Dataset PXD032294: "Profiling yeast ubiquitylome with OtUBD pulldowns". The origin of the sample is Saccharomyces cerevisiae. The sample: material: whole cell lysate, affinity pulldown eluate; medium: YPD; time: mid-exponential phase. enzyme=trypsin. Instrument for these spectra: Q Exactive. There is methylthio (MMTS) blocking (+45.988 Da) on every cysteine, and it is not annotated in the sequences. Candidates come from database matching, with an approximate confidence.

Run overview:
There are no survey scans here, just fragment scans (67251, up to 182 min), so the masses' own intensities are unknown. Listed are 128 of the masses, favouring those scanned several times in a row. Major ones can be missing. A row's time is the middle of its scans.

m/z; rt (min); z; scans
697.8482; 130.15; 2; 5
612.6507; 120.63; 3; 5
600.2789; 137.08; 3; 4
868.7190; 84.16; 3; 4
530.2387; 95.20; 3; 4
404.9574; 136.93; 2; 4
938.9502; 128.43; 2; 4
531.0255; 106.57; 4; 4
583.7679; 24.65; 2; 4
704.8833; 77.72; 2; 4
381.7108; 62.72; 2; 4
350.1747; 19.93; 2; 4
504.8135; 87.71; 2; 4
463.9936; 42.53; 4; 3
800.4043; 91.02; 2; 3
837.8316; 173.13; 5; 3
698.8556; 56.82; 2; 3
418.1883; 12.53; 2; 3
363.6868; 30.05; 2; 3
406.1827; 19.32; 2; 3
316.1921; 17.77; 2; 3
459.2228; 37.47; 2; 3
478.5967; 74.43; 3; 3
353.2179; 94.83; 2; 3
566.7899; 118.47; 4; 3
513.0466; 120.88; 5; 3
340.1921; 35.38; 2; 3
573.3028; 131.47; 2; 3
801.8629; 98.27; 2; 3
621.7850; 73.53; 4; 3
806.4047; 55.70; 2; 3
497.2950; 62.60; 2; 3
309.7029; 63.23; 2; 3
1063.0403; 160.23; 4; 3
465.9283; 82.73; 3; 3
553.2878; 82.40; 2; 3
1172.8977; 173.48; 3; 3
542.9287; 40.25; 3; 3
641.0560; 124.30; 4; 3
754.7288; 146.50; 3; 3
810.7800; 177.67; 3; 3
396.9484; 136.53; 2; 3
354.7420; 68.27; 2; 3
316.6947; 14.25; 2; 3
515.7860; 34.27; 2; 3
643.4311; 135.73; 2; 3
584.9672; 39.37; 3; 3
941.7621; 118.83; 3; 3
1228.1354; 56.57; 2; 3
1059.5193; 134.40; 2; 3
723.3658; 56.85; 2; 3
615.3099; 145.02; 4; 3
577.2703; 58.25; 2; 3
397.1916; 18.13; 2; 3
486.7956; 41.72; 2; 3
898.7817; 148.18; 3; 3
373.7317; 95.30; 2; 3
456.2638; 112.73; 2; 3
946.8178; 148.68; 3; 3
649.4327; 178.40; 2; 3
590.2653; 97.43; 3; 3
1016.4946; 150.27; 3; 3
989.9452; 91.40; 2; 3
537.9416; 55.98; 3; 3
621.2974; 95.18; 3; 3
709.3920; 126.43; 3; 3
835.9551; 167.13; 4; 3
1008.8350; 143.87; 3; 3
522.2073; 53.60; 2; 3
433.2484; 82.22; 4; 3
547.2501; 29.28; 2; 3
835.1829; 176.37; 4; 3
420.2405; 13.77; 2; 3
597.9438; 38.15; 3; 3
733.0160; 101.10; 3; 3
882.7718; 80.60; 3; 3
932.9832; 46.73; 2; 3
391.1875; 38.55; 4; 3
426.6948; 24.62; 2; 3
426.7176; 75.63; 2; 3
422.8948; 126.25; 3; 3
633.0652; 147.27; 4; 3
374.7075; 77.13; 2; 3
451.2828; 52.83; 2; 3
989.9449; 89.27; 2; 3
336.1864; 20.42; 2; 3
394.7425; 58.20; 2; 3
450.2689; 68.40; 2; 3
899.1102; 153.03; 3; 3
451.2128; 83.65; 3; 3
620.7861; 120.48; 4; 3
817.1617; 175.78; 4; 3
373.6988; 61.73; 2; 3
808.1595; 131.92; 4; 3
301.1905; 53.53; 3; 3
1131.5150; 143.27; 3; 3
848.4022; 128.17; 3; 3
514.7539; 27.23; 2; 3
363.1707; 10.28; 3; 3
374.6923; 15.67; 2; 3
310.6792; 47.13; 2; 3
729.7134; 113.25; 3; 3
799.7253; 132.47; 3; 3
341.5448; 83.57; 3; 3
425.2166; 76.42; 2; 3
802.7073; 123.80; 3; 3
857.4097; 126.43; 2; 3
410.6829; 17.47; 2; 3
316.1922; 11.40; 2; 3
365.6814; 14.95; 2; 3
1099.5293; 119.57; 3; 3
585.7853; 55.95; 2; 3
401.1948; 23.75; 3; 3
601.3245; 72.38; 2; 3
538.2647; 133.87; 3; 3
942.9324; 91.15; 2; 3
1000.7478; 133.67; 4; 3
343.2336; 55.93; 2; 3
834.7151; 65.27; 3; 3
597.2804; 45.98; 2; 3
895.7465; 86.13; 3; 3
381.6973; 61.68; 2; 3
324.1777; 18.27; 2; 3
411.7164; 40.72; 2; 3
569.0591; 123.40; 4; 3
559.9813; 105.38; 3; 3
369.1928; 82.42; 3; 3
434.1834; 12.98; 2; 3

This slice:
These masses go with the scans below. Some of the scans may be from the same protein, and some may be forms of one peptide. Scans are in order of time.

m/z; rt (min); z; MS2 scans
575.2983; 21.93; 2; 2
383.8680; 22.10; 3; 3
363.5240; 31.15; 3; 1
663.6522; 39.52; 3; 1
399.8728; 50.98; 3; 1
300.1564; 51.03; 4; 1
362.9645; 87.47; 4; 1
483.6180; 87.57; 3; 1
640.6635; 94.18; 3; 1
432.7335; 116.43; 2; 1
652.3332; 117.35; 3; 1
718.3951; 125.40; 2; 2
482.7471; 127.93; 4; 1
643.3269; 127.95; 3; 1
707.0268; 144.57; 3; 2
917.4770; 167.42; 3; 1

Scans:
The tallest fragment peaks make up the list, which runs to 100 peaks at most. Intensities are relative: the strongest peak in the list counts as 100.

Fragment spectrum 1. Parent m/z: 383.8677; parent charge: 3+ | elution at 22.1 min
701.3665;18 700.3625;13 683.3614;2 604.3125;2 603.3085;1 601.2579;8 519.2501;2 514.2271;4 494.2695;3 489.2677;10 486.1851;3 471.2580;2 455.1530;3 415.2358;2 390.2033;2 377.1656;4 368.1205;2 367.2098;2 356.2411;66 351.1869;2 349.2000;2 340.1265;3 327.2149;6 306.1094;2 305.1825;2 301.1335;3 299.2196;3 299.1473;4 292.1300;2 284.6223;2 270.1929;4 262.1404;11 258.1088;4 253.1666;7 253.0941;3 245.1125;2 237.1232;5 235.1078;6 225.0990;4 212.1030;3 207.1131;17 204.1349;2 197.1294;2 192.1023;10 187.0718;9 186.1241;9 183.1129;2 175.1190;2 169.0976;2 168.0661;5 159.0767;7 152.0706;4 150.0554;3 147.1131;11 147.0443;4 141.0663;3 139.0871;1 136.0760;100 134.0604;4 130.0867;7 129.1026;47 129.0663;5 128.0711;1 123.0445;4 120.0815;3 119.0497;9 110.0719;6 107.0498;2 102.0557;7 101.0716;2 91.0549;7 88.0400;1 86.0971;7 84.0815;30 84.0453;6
Candidate sequences:
1. YTGKPNPSTGK	0.99
Marked peaks:
m/z 84.0815: Imm-K-NH3
m/z 129.1026: y1-H2O
m/z 130.0867: y1-NH3
m/z 136.0760: Imm-Y
m/z 147.1131: y1
m/z 186.1241: y2-H2O
m/z 204.1349: y2
m/z 237.1232: a2
m/z 305.1825: y3
m/z 471.2580: y5-H2O
m/z 489.2677: y5
m/z 603.3085: y6
m/z 700.3625: y7

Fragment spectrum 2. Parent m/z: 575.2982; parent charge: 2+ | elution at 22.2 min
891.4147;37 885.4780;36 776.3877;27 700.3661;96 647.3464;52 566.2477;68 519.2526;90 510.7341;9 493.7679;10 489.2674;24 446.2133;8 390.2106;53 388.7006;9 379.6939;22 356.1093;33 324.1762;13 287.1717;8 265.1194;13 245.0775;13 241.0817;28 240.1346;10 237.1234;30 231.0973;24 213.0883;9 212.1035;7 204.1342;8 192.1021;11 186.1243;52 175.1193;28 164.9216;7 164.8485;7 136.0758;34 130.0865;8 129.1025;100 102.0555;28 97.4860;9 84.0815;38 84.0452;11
Same neutral mass as scan 1, in a different charge state and at about the same time. Shared peaks include that scan's y2, y5 and y7.
Candidate sequences:
1. YTGKPNPSTGK	0.99
Marked peaks:
m/z 84.0815: Imm-K-NH3
m/z 129.1025: y1-H2O
m/z 130.0865: y1-NH3
m/z 136.0758: Imm-Y
m/z 186.1243: y2-H2O
m/z 204.1342: y2
m/z 237.1234: a2
m/z 265.1194: b2
m/z 287.1717: y3-H2O
m/z 379.6939: b7(2+)
m/z 489.2674: y5
m/z 493.7679: y10(2+)
m/z 700.3661: y7
m/z 885.4780: y9

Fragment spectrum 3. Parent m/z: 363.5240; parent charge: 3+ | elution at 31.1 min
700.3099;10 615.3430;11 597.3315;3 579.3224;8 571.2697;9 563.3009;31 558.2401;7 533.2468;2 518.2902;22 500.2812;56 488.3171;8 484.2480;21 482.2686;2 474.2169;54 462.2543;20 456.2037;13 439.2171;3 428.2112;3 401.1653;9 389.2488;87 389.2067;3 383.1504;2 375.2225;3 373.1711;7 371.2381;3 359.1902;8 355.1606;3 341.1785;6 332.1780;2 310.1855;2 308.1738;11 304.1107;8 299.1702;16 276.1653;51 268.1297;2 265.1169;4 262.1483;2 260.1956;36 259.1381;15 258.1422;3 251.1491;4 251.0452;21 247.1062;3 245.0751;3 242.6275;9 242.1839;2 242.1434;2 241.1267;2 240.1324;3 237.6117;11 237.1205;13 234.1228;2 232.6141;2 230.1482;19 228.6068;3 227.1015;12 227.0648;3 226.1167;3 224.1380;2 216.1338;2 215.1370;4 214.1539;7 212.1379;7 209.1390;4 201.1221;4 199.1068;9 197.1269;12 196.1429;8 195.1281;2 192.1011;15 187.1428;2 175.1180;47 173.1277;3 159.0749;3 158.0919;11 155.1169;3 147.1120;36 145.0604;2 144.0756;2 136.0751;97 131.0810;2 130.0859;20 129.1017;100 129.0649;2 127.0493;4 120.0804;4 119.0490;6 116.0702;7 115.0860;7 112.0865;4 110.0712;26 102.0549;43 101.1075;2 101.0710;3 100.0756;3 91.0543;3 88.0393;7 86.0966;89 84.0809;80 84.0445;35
Candidate sequences:
1. TKEDPELTR	0.98
Marked peaks:
m/z 84.0445: Imm-E-H2O
m/z 84.0809: Imm-K-NH3
m/z 86.0966: Imm-L/I
m/z 88.0393: Imm-D
m/z 101.1075: Imm-K
m/z 102.0549: Imm-E
m/z 112.0865: Imm-R-NH3
m/z 158.0919: y1-NH3
m/z 175.1180: y1
m/z 195.1281: y3(2+)
m/z 212.1379: b2-H2O
m/z 228.6068: b4-H2O(2+)
m/z 230.1482: b2
m/z 237.6117: b4(2+)
m/z 259.1381: y2-NH3
m/z 276.1653: y2
m/z 299.1702: y5-H2O(2+)
m/z 308.1738: y5(2+)
m/z 341.1785: b3-H2O
m/z 355.1606: int. KED-H2O
m/z 359.1902: b3
m/z 371.2381: y3-H2O
m/z 373.1711: int. KED
m/z 389.2488: y3
m/z 456.2037: b4-H2O
m/z 474.2169: b4
m/z 500.2812: y4-H2O
m/z 518.2902: y4
m/z 571.2697: b5
m/z 597.3315: y5-H2O
m/z 615.3430: y5
m/z 700.3099: b6

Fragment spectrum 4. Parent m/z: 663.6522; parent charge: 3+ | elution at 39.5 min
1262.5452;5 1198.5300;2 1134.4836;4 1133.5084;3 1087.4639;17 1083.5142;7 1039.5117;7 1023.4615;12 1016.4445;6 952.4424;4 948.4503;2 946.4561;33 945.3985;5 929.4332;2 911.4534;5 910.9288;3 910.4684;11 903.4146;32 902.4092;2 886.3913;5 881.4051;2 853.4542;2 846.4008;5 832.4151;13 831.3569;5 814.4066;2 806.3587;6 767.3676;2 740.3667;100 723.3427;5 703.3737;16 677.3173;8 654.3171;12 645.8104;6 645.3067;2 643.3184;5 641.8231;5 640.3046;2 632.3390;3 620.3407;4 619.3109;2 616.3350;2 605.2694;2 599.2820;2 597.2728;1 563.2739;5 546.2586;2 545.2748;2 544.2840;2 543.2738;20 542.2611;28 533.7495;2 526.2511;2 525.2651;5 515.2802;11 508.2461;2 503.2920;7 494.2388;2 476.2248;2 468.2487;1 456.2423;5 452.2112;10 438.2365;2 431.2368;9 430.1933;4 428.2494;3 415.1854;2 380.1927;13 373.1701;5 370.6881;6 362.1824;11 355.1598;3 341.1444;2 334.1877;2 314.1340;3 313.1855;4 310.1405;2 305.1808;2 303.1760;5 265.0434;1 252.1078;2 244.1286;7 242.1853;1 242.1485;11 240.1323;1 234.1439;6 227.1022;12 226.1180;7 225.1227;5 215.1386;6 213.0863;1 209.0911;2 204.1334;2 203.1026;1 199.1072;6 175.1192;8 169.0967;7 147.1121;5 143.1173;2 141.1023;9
Candidate sequences:
1. APESTLKETEPENNNTSK	0.99
Marked peaks:
m/z 141.1023: a2
m/z 147.1121: y1
m/z 169.0967: b2
m/z 225.1227: y4(2+)
m/z 234.1439: y2
m/z 452.2112: y8(2+)
m/z 545.2748: y5-H2O
m/z 546.2586: y5-NH3
m/z 563.2739: y5
m/z 677.3173: y6
m/z 806.3587: y7
m/z 846.4008: y15(2+)
m/z 886.3913: y8-NH3
m/z 902.4092: y16-NH3(2+)
m/z 903.4146: y8
m/z 910.9288: y16(2+)
m/z 1133.5084: y10
m/z 1262.5452: y11
Likely co-fragmented peptide: EIHNEAESQLR (2+, m/z 663.32): y1 175.1192, b3 380.1927, y4 503.2920, y6 703.3737, y7 832.4151, y8 946.4561, y9 1083.5142

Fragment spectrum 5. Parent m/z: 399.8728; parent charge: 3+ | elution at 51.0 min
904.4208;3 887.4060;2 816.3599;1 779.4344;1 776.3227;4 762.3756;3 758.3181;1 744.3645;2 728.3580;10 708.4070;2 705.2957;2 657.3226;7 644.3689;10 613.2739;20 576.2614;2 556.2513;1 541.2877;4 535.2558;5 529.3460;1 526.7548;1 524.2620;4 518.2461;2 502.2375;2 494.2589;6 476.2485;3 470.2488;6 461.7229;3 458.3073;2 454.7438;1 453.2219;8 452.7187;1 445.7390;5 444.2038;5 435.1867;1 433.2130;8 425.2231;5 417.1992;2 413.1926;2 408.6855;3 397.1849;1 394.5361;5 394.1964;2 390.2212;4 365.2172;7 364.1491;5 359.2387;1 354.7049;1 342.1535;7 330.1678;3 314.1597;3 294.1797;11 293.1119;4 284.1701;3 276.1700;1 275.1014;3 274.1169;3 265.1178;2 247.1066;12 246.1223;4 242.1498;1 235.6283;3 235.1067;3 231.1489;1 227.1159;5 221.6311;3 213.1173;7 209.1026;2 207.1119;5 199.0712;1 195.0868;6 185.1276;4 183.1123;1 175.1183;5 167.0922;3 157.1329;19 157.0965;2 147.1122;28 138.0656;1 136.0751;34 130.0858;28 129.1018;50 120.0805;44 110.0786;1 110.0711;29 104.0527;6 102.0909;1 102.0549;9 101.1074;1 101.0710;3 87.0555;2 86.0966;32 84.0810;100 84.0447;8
Candidate sequences:
1. KFGHAYEAFK	0.99
Marked peaks:
m/z 84.0447: Imm-E-H2O
m/z 84.0810: Imm-K-NH3
m/z 101.1074: a1
m/z 102.0549: Imm-E
m/z 110.0711: Imm-H
m/z 120.0805: Imm-F
m/z 129.1018: y1-H2O
m/z 130.0858: y1-NH3
m/z 136.0751: Imm-Y
m/z 147.1122: y1
m/z 167.0922: int. GH-CO
m/z 183.1123: y3(2+)
m/z 195.0868: int. GH
m/z 207.1119: int. AY-CO
m/z 209.1026: int. HA
m/z 227.1159: b4-NH3(2+)
m/z 235.1067: int. AY
m/z 235.6283: b4(2+)
m/z 265.1178: int. YE-CO
m/z 275.1014: int. YE-H2O
m/z 276.1700: b2
m/z 293.1119: int. YE
m/z 294.1797: y2
m/z 342.1535: int. FGH
m/z 364.1491: int. AYE
m/z 365.2172: y3
m/z 394.1964: prec-NH3(3+)
m/z 408.6855: b7-NH3(2+)
m/z 413.1926: int. FGHA
m/z 417.1992: b7(2+)
m/z 433.2130: y7(2+)
m/z 435.1867: int. AYEA
m/z 444.2038: b8-NH3(2+)
m/z 452.7187: b8(2+)
m/z 453.2219: b4-NH3
m/z 461.7229: y8(2+)
m/z 470.2488: b4
m/z 476.2485: y4-H2O
m/z 494.2589: y4
m/z 524.2620: b5-NH3
m/z 535.2558: y9(2+)
m/z 541.2877: b5
m/z 657.3226: y5
m/z 728.3580: y6
m/z 816.3599: b7-NH3
m/z 887.4060: b8-NH3
m/z 904.4208: b8

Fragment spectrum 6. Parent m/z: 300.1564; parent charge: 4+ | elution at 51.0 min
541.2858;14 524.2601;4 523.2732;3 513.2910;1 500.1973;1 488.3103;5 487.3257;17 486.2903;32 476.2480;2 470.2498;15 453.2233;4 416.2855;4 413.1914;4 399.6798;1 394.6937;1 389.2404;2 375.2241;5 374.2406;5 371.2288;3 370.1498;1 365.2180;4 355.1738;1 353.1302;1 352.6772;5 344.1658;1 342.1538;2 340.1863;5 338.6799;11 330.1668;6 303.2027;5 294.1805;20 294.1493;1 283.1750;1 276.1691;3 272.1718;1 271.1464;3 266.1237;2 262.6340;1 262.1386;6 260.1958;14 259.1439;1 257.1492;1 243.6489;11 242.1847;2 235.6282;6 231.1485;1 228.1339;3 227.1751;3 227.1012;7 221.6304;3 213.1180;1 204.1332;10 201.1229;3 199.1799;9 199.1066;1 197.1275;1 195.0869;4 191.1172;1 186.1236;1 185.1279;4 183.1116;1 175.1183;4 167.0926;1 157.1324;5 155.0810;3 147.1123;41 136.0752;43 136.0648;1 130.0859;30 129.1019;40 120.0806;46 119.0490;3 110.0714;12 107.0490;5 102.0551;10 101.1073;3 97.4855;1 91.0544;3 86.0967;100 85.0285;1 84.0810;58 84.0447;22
Same neutral mass as scan 5, at another charge and at about the same time. The peaks in common include that scan's b2, b4, b4(2+), b5, y1, y2, y3 and y3(2+).
Candidate sequences:
1. KFGHAYEAFK	0.99
Marked peaks:
m/z 84.0447: Imm-E-H2O
m/z 84.0810: Imm-K-NH3
m/z 101.1073: a1
m/z 102.0551: Imm-E
m/z 110.0714: Imm-H
m/z 120.0806: Imm-F
m/z 129.1019: y1-H2O
m/z 130.0859: y1-NH3
m/z 136.0752: Imm-Y
m/z 147.1123: y1
m/z 183.1116: y3(2+)
m/z 235.6282: b4(2+)
m/z 259.1439: b2-NH3
m/z 262.1386: b5-H2O(2+)
m/z 262.6340: b5-NH3(2+)
m/z 266.1237: int. GHA
m/z 271.1464: b5(2+)
m/z 276.1691: b2
m/z 294.1805: y2
m/z 342.1538: int. FGH
m/z 344.1658: b6-NH3(2+)
m/z 352.6772: b6(2+)
m/z 365.2180: y3
m/z 413.1914: int. FGHA
m/z 453.2233: b4-NH3
m/z 470.2498: b4
m/z 476.2480: y4-H2O
m/z 513.2910: a5
m/z 523.2732: b5-H2O
m/z 524.2601: b5-NH3
m/z 541.2858: b5

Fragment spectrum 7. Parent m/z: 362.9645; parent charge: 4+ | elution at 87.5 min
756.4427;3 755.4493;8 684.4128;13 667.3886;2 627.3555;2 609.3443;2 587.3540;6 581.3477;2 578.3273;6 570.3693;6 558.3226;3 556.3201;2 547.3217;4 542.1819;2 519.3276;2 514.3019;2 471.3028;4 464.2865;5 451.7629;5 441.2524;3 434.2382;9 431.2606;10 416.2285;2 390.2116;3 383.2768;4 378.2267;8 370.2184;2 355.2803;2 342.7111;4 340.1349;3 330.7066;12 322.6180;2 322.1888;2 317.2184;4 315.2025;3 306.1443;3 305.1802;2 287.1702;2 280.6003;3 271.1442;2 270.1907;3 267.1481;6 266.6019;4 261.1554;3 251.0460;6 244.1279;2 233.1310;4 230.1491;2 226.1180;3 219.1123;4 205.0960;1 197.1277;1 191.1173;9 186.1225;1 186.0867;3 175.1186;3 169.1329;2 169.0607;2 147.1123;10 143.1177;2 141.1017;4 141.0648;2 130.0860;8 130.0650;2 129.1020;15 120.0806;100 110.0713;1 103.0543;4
Candidate sequences:
1. KTFGLFANVRPAK	0.99
Marked peaks:
m/z 120.0806: Imm-F
m/z 129.1020: y1-H2O
m/z 130.0860: y1-NH3
m/z 147.1123: y1
m/z 186.0867: int. AN
m/z 191.1173: int. FA-CO
m/z 205.0960: int. FG
m/z 219.1123: int. FA
m/z 230.1491: b2
m/z 306.1443: int. TFG
m/z 315.2025: y3
m/z 342.7111: y6(2+)
m/z 370.2184: int. NVR
m/z 378.2267: y7(2+)
m/z 416.2285: b4-H2O
m/z 434.2382: b4
m/z 441.2524: int. ANVR
m/z 451.7629: y8(2+)
m/z 471.3028: y4
m/z 519.3276: a5
m/z 547.3217: b5
m/z 570.3693: y5
m/z 667.3886: y6-NH3
m/z 684.4128: y6
m/z 755.4493: y7

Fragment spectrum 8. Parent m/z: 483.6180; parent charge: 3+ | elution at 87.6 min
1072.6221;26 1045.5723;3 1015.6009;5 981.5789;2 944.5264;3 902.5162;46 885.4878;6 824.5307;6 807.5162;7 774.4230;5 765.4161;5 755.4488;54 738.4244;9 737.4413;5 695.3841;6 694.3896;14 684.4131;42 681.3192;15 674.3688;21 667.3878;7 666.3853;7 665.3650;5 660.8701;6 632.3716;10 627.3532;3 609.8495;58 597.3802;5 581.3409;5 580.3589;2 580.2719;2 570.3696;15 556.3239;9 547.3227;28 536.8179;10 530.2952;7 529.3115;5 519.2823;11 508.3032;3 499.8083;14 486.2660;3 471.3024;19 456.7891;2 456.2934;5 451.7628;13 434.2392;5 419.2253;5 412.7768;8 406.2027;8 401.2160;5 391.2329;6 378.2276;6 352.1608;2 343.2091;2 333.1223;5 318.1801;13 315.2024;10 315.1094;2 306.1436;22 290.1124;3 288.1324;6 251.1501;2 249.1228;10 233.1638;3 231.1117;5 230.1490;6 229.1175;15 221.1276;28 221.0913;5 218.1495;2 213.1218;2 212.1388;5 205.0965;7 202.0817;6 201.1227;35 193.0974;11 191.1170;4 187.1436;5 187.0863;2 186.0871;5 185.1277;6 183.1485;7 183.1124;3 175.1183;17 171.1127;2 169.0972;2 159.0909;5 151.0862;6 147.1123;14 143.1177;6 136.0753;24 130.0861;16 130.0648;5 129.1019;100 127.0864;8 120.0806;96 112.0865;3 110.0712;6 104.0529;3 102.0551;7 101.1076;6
Same neutral mass as scan 7, in a different charge state and at about the same time. Shared peaks include that scan's y1, y3, y4, y5, y6, y7, y7(2+) and y8(2+).
Candidate sequences:
1. KTFGLFANVRPAK	0.99
Marked peaks:
m/z 101.1076: a1
m/z 112.0865: Imm-R-NH3
m/z 120.0806: Imm-F
m/z 129.1019: y1-H2O
m/z 130.0861: y1-NH3
m/z 143.1177: int. GL-CO
m/z 147.1123: y1
m/z 169.0972: int. PA
m/z 171.1127: int. GL
m/z 186.0871: int. AN
m/z 201.1227: y2-NH3
m/z 205.0965: int. FG
m/z 212.1388: b2-H2O
m/z 213.1218: b2-NH3
m/z 218.1495: y2
m/z 221.1276: int. TF-CO
m/z 230.1490: b2
m/z 231.1117: int. TF-H2O
m/z 249.1228: int. TF
m/z 288.1324: int. TFG-H2O
m/z 306.1436: int. TFG
m/z 315.2024: y3
m/z 318.1801: int. FGL
m/z 378.2276: y7(2+)
m/z 419.2253: int. TFGL
m/z 434.2392: b4
m/z 451.7628: y8(2+)
m/z 471.3024: y4
m/z 508.3032: y9(2+)
m/z 529.3115: b5-H2O
m/z 530.2952: b5-NH3
m/z 536.8179: y10(2+)
m/z 547.3227: b5
m/z 570.3696: y5
m/z 660.8701: y12(2+)
m/z 667.3878: y6-NH3
m/z 684.4131: y6
m/z 694.3896: b6
m/z 738.4244: y7-NH3
m/z 755.4488: y7
m/z 885.4878: y8-NH3
m/z 902.5162: y8
m/z 1015.6009: y9
m/z 1072.6221: y10

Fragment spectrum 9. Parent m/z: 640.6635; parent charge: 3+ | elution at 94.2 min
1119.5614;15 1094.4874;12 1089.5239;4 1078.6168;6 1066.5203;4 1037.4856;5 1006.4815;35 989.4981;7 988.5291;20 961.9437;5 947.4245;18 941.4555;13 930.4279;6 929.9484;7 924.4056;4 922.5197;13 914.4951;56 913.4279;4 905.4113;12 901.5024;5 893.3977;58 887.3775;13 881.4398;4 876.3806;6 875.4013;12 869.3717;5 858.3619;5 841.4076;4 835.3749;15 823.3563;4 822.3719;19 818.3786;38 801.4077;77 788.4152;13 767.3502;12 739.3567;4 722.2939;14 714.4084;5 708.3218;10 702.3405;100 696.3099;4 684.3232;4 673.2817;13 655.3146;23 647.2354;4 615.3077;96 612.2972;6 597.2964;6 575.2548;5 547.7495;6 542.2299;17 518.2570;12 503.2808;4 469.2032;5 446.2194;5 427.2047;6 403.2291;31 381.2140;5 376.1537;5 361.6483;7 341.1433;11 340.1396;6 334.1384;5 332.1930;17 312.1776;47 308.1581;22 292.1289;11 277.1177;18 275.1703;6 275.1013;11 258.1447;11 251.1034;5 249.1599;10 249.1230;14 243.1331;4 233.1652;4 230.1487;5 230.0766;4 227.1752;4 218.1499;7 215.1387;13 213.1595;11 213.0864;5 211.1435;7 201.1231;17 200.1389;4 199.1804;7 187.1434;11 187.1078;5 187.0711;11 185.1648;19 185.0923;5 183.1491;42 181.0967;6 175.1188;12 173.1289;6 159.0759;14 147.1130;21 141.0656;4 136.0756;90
Candidate sequences:
1. TKTDFDNAILVSPDAGGAK	0.99
Marked peaks:
m/z 147.1130: y1
m/z 159.0759: int. DA-CO
m/z 185.0923: int. SP
m/z 185.1648: int. LV-CO
m/z 187.0711: int. DA
m/z 187.1078: int. VS
m/z 199.1804: int. IL-CO
m/z 200.1389: y2-H2O
m/z 201.1231: y2-NH3
m/z 213.0864: int. PD
m/z 213.1595: int. LV
m/z 218.1499: y2
m/z 227.1752: int. IL
m/z 230.0766: int. DN
m/z 230.1487: b2
m/z 258.1447: y3-NH3
m/z 275.1703: y3
m/z 308.1581: y7(2+)
m/z 332.1930: y4
m/z 341.1433: int. PDAG
m/z 403.2291: y5
m/z 446.2194: b4
m/z 469.2032: int. PDAGGA
m/z 518.2570: y6
m/z 597.2964: y7-H2O
m/z 615.3077: y7
m/z 684.3232: y8-H2O
m/z 702.3405: y8
m/z 708.3218: b6
m/z 801.4077: y9
m/z 822.3719: b7
m/z 876.3806: b8-NH3
m/z 893.3977: b8
m/z 914.4951: y10
m/z 1006.4815: b9
m/z 1119.5614: b10

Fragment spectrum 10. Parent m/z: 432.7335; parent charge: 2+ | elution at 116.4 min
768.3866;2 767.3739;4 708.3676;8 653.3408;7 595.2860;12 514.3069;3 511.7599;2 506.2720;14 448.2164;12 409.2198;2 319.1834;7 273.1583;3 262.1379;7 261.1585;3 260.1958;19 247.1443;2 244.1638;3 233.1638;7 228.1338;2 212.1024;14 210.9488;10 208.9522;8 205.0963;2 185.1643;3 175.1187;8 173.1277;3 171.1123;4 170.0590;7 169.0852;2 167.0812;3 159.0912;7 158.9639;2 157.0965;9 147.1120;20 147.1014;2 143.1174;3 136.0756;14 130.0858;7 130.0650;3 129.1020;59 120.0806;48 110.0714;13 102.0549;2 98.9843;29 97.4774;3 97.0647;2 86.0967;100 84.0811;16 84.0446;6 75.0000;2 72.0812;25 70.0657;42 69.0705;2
Candidate sequences:
1. GVLFWDK	0.99
Marked peaks:
m/z 72.0812: Imm-V
m/z 84.0811: Imm-K-NH3
m/z 86.0967: Imm-L/I
m/z 120.0806: Imm-F
m/z 129.1020: a2
m/z 130.0858: y1-NH3
m/z 147.1120: y1
m/z 157.0965: b2
m/z 159.0912: Imm-W
m/z 233.1638: int. LF-CO
m/z 261.1585: int. LF
m/z 262.1379: y2
m/z 448.2164: y3
m/z 595.2860: y4
m/z 708.3676: y5

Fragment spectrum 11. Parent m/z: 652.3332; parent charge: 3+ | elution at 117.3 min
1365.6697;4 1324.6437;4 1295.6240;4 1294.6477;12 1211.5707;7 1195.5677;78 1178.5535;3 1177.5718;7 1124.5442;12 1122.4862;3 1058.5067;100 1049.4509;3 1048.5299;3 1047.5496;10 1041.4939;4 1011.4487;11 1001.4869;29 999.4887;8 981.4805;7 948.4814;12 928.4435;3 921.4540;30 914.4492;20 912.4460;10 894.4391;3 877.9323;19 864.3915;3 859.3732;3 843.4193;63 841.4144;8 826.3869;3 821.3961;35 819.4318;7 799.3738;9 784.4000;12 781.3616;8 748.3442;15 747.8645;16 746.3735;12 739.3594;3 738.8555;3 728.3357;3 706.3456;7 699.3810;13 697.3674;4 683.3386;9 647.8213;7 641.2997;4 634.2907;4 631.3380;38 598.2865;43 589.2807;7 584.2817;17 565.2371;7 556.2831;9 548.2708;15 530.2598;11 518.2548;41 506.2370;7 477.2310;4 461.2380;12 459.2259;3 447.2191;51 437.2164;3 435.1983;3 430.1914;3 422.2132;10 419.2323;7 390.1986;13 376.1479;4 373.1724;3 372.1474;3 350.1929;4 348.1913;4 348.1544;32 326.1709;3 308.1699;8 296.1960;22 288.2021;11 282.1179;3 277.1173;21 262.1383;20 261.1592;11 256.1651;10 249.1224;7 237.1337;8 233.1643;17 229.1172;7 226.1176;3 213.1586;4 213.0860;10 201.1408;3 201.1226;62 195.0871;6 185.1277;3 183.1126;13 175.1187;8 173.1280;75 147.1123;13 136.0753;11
Candidate sequences:
1. ISIFEAVHGSAPDIAGQDK	0.99
Marked peaks:
m/z 147.1123: y1
m/z 173.1280: a2
m/z 183.1126: b2-H2O
m/z 185.1277: int. IA
m/z 195.0871: int. HG
m/z 201.1226: b2
m/z 213.0860: int. PD
m/z 229.1172: int. DI
m/z 233.1643: int. IF-CO
m/z 237.1337: int. VH
m/z 249.1224: int. FE-CO
m/z 261.1592: int. IF
m/z 262.1383: y2
m/z 277.1173: int. FE
m/z 282.1179: int. HGS
m/z 296.1960: b3-H2O
m/z 308.1699: int. AVH
m/z 326.1709: int. PDI
m/z 348.1544: int. FEA
m/z 348.1913: int. SIF
m/z 372.1474: int. AGQD
m/z 373.1724: y3-NH3
m/z 390.1986: y3
m/z 422.2132: y8(2+)
m/z 430.1914: y4-NH3
m/z 437.2164: int. EAVH
m/z 447.2191: y4
m/z 461.2380: int. IFEA
m/z 477.2310: int. SIFE
m/z 518.2548: y5
m/z 589.2807: y12-H2O(2+)
m/z 598.2865: y12(2+)
m/z 631.3380: y6
m/z 647.8213: y13(2+)
m/z 683.3386: y14(2+)
m/z 738.8555: y15-H2O(2+)
m/z 739.3594: y15-H2O(2+) iso1
m/z 746.3735: y7
m/z 747.8645: y15(2+)
m/z 821.3961: y16(2+)
m/z 826.3869: y8-NH3
m/z 843.4193: y8
m/z 877.9323: y17(2+)
m/z 912.4460: y18-H2O(2+)
m/z 914.4492: y9
m/z 921.4540: y18(2+)
m/z 1001.4869: y10
m/z 1058.5067: y11
m/z 1195.5677: y12
m/z 1294.6477: y13
m/z 1324.6437: b13
m/z 1365.6697: y14

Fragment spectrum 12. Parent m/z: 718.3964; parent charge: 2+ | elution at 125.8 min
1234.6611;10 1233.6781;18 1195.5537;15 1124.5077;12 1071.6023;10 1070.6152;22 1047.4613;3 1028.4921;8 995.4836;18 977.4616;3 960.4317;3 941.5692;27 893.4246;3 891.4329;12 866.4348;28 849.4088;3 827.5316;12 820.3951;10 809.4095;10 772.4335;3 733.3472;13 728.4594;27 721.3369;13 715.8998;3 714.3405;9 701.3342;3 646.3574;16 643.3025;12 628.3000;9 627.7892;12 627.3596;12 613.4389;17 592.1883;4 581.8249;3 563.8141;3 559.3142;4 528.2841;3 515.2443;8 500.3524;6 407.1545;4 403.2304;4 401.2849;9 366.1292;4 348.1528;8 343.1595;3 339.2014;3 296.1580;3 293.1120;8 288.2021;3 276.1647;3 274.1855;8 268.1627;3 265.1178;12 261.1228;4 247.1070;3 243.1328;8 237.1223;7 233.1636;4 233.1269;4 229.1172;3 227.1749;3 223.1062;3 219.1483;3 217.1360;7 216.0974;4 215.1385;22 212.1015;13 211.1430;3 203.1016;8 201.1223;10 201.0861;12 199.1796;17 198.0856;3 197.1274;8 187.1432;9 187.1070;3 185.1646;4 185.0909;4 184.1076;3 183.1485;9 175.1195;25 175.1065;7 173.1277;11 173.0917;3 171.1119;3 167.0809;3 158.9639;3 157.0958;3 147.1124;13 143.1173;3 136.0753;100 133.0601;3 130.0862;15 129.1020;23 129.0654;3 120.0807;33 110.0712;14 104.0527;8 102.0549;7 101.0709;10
Candidate sequences:
1. TTYENVDLVLIR	0.99
Marked peaks:
m/z 102.0549: Imm-E
m/z 136.0753: Imm-Y
m/z 175.1065: a2
m/z 175.1195: y1
m/z 185.0909: b2-H2O
m/z 203.1016: b2
m/z 288.2021: y2
m/z 343.1595: int. ENV
m/z 348.1528: b3-H2O
m/z 401.2849: y3
m/z 407.1545: int. YEN
m/z 500.3524: y4
m/z 613.4389: y5
m/z 728.4594: y6
m/z 827.5316: y7
m/z 941.5692: y8
m/z 1070.6152: y9
m/z 1233.6781: y10

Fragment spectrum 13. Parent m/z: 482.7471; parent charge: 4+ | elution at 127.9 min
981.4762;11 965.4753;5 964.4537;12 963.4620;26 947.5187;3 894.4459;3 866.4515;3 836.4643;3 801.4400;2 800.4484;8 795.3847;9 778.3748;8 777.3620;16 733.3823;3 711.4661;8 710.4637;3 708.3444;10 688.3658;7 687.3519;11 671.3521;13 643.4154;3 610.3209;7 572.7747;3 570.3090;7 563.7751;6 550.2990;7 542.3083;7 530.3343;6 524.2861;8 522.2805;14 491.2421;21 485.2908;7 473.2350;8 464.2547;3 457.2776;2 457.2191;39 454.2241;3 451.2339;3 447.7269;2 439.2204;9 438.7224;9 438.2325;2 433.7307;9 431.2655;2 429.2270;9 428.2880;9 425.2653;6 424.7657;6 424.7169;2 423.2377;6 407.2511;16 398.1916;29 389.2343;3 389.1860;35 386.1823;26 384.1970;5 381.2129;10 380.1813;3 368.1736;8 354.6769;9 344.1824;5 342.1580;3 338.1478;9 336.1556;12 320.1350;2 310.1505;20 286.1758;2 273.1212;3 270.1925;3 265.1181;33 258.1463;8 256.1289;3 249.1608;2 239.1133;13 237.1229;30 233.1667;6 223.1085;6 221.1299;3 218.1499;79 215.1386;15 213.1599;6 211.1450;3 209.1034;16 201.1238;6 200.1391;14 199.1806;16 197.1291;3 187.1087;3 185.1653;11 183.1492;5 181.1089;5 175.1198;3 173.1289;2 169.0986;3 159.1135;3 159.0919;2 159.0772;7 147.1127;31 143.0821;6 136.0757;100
Candidate sequences:
1. RLHN[Deamidated]GESVSYLFTHAPV	0.98
Marked peaks:
m/z 136.0757: Imm-Y
m/z 197.1291: y2-H2O
m/z 215.1386: y2
m/z 270.1925: b2
m/z 286.1758: y3
m/z 310.1505: int. THA
m/z 354.6769: b6(2+)
m/z 368.1736: int. FTH-H2O
m/z 386.1823: int. FTH
m/z 389.1860: b7-H2O(2+)
m/z 398.1916: b7(2+)
m/z 407.2511: b3
m/z 423.2377: y4
m/z 438.7224: b8-H2O(2+)
m/z 439.2204: b8-H2O(2+) iso1
m/z 447.7269: b8(2+)
m/z 457.2191: int. FTHA
m/z 491.2421: b9(2+)
m/z 522.2805: b4
m/z 524.2861: y5
m/z 563.7751: b10-H2O(2+)
m/z 572.7747: b10(2+)
m/z 671.3521: y6
m/z 708.3444: b6
m/z 777.3620: b7-H2O
m/z 795.3847: b7
m/z 866.4515: a8
m/z 894.4459: b8
m/z 963.4620: b9-H2O
m/z 964.4537: b9-NH3
m/z 981.4762: b9

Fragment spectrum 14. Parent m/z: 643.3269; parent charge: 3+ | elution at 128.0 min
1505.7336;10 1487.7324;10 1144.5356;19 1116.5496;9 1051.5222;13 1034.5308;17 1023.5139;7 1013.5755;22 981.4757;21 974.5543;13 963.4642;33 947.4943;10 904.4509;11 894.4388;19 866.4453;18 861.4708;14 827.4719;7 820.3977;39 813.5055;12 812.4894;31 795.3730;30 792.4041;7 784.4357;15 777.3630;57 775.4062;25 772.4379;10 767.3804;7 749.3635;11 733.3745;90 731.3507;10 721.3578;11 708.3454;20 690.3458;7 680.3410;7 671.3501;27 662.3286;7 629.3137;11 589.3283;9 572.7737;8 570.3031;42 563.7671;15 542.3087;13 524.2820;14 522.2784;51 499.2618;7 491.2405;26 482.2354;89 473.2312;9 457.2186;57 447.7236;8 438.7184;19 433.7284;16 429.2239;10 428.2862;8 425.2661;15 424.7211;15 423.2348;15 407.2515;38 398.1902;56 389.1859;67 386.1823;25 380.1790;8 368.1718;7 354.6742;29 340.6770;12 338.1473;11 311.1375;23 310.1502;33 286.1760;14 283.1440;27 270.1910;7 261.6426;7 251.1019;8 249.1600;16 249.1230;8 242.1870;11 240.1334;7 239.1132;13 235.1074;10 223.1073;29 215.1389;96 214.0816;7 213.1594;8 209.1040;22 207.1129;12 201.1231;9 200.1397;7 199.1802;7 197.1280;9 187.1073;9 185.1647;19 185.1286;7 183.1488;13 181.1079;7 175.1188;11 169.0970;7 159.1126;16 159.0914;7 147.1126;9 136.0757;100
The same neutral mass as scan 13, in a different charge state and at about the same time. The peaks in common include that scan's b9, b9(2+), b10(2+), y2, y3, y4, y5 and y6.
Candidate sequences:
1. RLHN[Deamidated]GESVSYLFTHAPV	0.99
Marked peaks:
m/z 136.0757: Imm-Y
m/z 159.1126: int. SV-CO
m/z 169.0970: int. AP
m/z 181.1079: int. HA-CO
m/z 187.1073: int. SV
m/z 197.1280: y2-H2O
m/z 209.1040: int. HA
m/z 215.1389: y2
m/z 223.1073: int. SY-CO
m/z 239.1132: int. TH
m/z 249.1230: int. FT
m/z 251.1019: int. SY
m/z 261.6426: b4(2+)
m/z 270.1910: b2
m/z 286.1760: y3
m/z 310.1502: int. THA
m/z 354.6742: b6(2+)
m/z 368.1718: int. FTH-H2O
m/z 386.1823: int. FTH
m/z 389.1859: b7-H2O(2+)
m/z 398.1902: b7(2+)
m/z 407.2515: b3
m/z 423.2348: y4
m/z 438.7184: b8-H2O(2+)
m/z 447.7236: b8(2+)
m/z 457.2186: int. FTHA
m/z 482.2354: b9-H2O(2+)
m/z 491.2405: b9(2+)
m/z 499.2618: int. LFTH
m/z 522.2784: b4
m/z 524.2820: y5
m/z 563.7671: b10-H2O(2+)
m/z 572.7737: b10(2+)
m/z 629.3137: b11(2+)
m/z 671.3501: y6
m/z 708.3454: b6
m/z 767.3804: a7
m/z 777.3630: b7-H2O
m/z 784.4357: y7
m/z 795.3730: b7
m/z 866.4453: a8
m/z 894.4388: b8
m/z 947.4943: y8
m/z 963.4642: b9-H2O
m/z 981.4757: b9
m/z 1034.5308: y9
m/z 1116.5496: a10
m/z 1144.5356: b10
m/z 1487.7324: b13-H2O
m/z 1505.7336: b13

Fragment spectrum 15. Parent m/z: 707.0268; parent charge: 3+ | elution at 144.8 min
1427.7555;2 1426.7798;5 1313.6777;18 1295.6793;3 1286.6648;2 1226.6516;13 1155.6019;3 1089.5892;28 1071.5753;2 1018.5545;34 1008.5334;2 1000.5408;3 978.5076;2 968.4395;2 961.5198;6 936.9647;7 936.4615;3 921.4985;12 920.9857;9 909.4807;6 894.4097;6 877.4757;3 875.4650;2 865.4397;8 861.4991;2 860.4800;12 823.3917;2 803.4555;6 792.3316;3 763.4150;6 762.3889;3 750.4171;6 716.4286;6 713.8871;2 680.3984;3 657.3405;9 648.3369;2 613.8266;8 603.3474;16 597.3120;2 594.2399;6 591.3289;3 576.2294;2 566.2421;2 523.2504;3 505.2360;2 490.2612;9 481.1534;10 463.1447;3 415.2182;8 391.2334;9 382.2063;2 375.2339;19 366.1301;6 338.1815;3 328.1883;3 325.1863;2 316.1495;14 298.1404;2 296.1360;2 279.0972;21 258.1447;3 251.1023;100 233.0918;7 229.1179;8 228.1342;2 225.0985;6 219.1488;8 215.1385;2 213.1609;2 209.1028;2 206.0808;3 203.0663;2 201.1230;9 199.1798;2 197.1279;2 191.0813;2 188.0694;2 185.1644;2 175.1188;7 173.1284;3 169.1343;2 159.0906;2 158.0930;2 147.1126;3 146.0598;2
Candidate sequences:
1. DYSDLVISHAGTGSILDSLR	0.99
Marked peaks:
m/z 158.0930: y1-NH3
m/z 173.1284: int. IS-CO
m/z 175.1188: y1
m/z 185.1644: int. LV-CO
m/z 201.1230: int. IS
m/z 203.0663: int. SD
m/z 209.1028: int. HA
m/z 213.1609: int. LV
m/z 225.0985: int. SH
m/z 229.1179: int. DL
m/z 251.1023: a2
m/z 258.1447: int. GSI
m/z 279.0972: b2
m/z 296.1360: int. SHA
m/z 298.1404: int. SDL-H2O
m/z 316.1495: int. SDL
m/z 328.1883: int. DLV
m/z 338.1815: int. ISH
m/z 366.1301: b3
m/z 375.2339: y3
m/z 415.2182: int. SDLV
m/z 463.1447: b4-H2O
m/z 481.1534: b4
m/z 490.2612: y4
m/z 566.2421: a5
m/z 576.2294: b5-H2O
m/z 594.2399: b5
m/z 603.3474: y5
m/z 613.8266: y12(2+)
m/z 648.3369: y13-H2O(2+)
m/z 657.3405: y13(2+)
m/z 713.8871: y14(2+)
m/z 716.4286: y6
m/z 763.4150: y15(2+)
m/z 803.4555: y7
m/z 860.4800: y8
m/z 877.4757: y17(2+)
m/z 920.9857: y18(2+)
m/z 961.5198: y9
m/z 1000.5408: y10-H2O
m/z 1018.5545: y10
m/z 1071.5753: y11-H2O
m/z 1089.5892: y11
m/z 1226.6516: y12
m/z 1295.6793: y13-H2O
m/z 1313.6777: y13
m/z 1426.7798: y14

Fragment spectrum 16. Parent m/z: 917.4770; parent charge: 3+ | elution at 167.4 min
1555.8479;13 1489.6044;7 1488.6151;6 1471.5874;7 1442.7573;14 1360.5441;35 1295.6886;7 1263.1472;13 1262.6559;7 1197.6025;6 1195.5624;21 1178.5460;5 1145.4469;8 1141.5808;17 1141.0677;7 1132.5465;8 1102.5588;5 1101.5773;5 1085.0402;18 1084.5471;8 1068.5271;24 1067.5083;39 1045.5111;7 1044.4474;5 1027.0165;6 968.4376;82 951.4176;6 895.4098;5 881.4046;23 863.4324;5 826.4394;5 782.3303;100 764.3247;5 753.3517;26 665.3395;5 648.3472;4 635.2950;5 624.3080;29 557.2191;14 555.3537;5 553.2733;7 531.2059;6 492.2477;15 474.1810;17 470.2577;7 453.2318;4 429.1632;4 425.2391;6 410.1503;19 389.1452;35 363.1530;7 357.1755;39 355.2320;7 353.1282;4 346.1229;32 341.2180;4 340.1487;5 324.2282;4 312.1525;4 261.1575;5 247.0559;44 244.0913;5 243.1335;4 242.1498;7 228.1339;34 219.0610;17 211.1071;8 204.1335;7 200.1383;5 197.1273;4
Candidate sequences:
1. LNELLDAIRQEFLQVSQEANTYR	0.99
Marked peaks:
m/z 200.1383: a2
m/z 211.1071: b2-NH3
m/z 228.1339: b2
m/z 242.1498: int. LQ
m/z 243.1335: int. EL
m/z 244.0913: int. NE
m/z 261.1575: int. FL
m/z 340.1487: b3-NH3
m/z 341.2180: int. LQV
m/z 357.1755: b3
m/z 453.2318: b4-NH3
m/z 470.2577: b4
m/z 553.2733: y4
m/z 624.3080: y5
m/z 648.3472: b11(2+)
m/z 753.3517: y6
m/z 881.4046: y7
m/z 951.4176: y8-NH3
m/z 968.4376: y8
m/z 1027.0165: y17(2+)
m/z 1067.5083: y9
m/z 1084.5471: y18(2+)
m/z 1085.0402: y18(2+) iso1
m/z 1132.5465: y19-NH3(2+)
m/z 1141.0677: y19(2+)
m/z 1178.5460: y10-NH3
m/z 1195.5624: y10
m/z 1197.6025: y20(2+)
m/z 1295.6886: b11
m/z 1442.7573: b12
m/z 1555.8479: b13

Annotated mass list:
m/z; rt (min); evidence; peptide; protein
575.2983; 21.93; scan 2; YTGKPNPSTGK; IDH2
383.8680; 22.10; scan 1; YTGKPNPSTGK; IDH2
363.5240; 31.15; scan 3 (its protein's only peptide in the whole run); TKEDPELTR; FCF1 (rests on one peptide)
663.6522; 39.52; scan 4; APESTLKETEPENNNTSK; TUP1
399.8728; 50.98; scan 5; KFGHAYEAFK; SUI2
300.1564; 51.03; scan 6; KFGHAYEAFK; SUI2
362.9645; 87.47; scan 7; KTFGLFANVRPAK; IDH2
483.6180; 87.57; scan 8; KTFGLFANVRPAK; IDH2
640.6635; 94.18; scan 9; TKTDFDNAILVSPDAGGAK; PRS4
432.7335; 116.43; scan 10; GVLFWDK; TUP1
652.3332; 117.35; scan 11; ISIFEAVHGSAPDIAGQDK; IDH2
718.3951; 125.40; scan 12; TTYENVDLVLIR; IDH2
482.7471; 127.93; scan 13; RLHN[Deamidated]GESVSYLFTHAPV; PRS4 (or a close relative)
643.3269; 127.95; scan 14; RLHN[Deamidated]GESVSYLFTHAPV; PRS4 (or a close relative)
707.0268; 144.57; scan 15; DYSDLVISHAGTGSILDSLR; ALG13
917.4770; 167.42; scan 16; LNELLDAIRQEFLQVSQEANTYR; TUP1

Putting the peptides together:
- Scans 1, 2, 7, 8, 11 and 12: 4 peptides of Isocitrate dehydrogenase [NAD] subunit 2, mitochondrial (IDH2, P28241). These scans cover residues 26-36, 120-132, 139-150 and 289-307 of its 369 residues.
- Scans 4, 10 and 16: 3 peptides of General transcriptional corepressor TUP1 (TUP1, P16649). These scans cover residues 12-34, 230-247 and 653-659 of its 713 residues.
- Scans 9, 13 and 14: 2 peptides of Ribose-phosphate pyrophosphokinase 4 (PRS4, P38063). These scans cover residues 169-187 and 310-326 of its 326 residues. 1 of the peptides could also come from a close relative.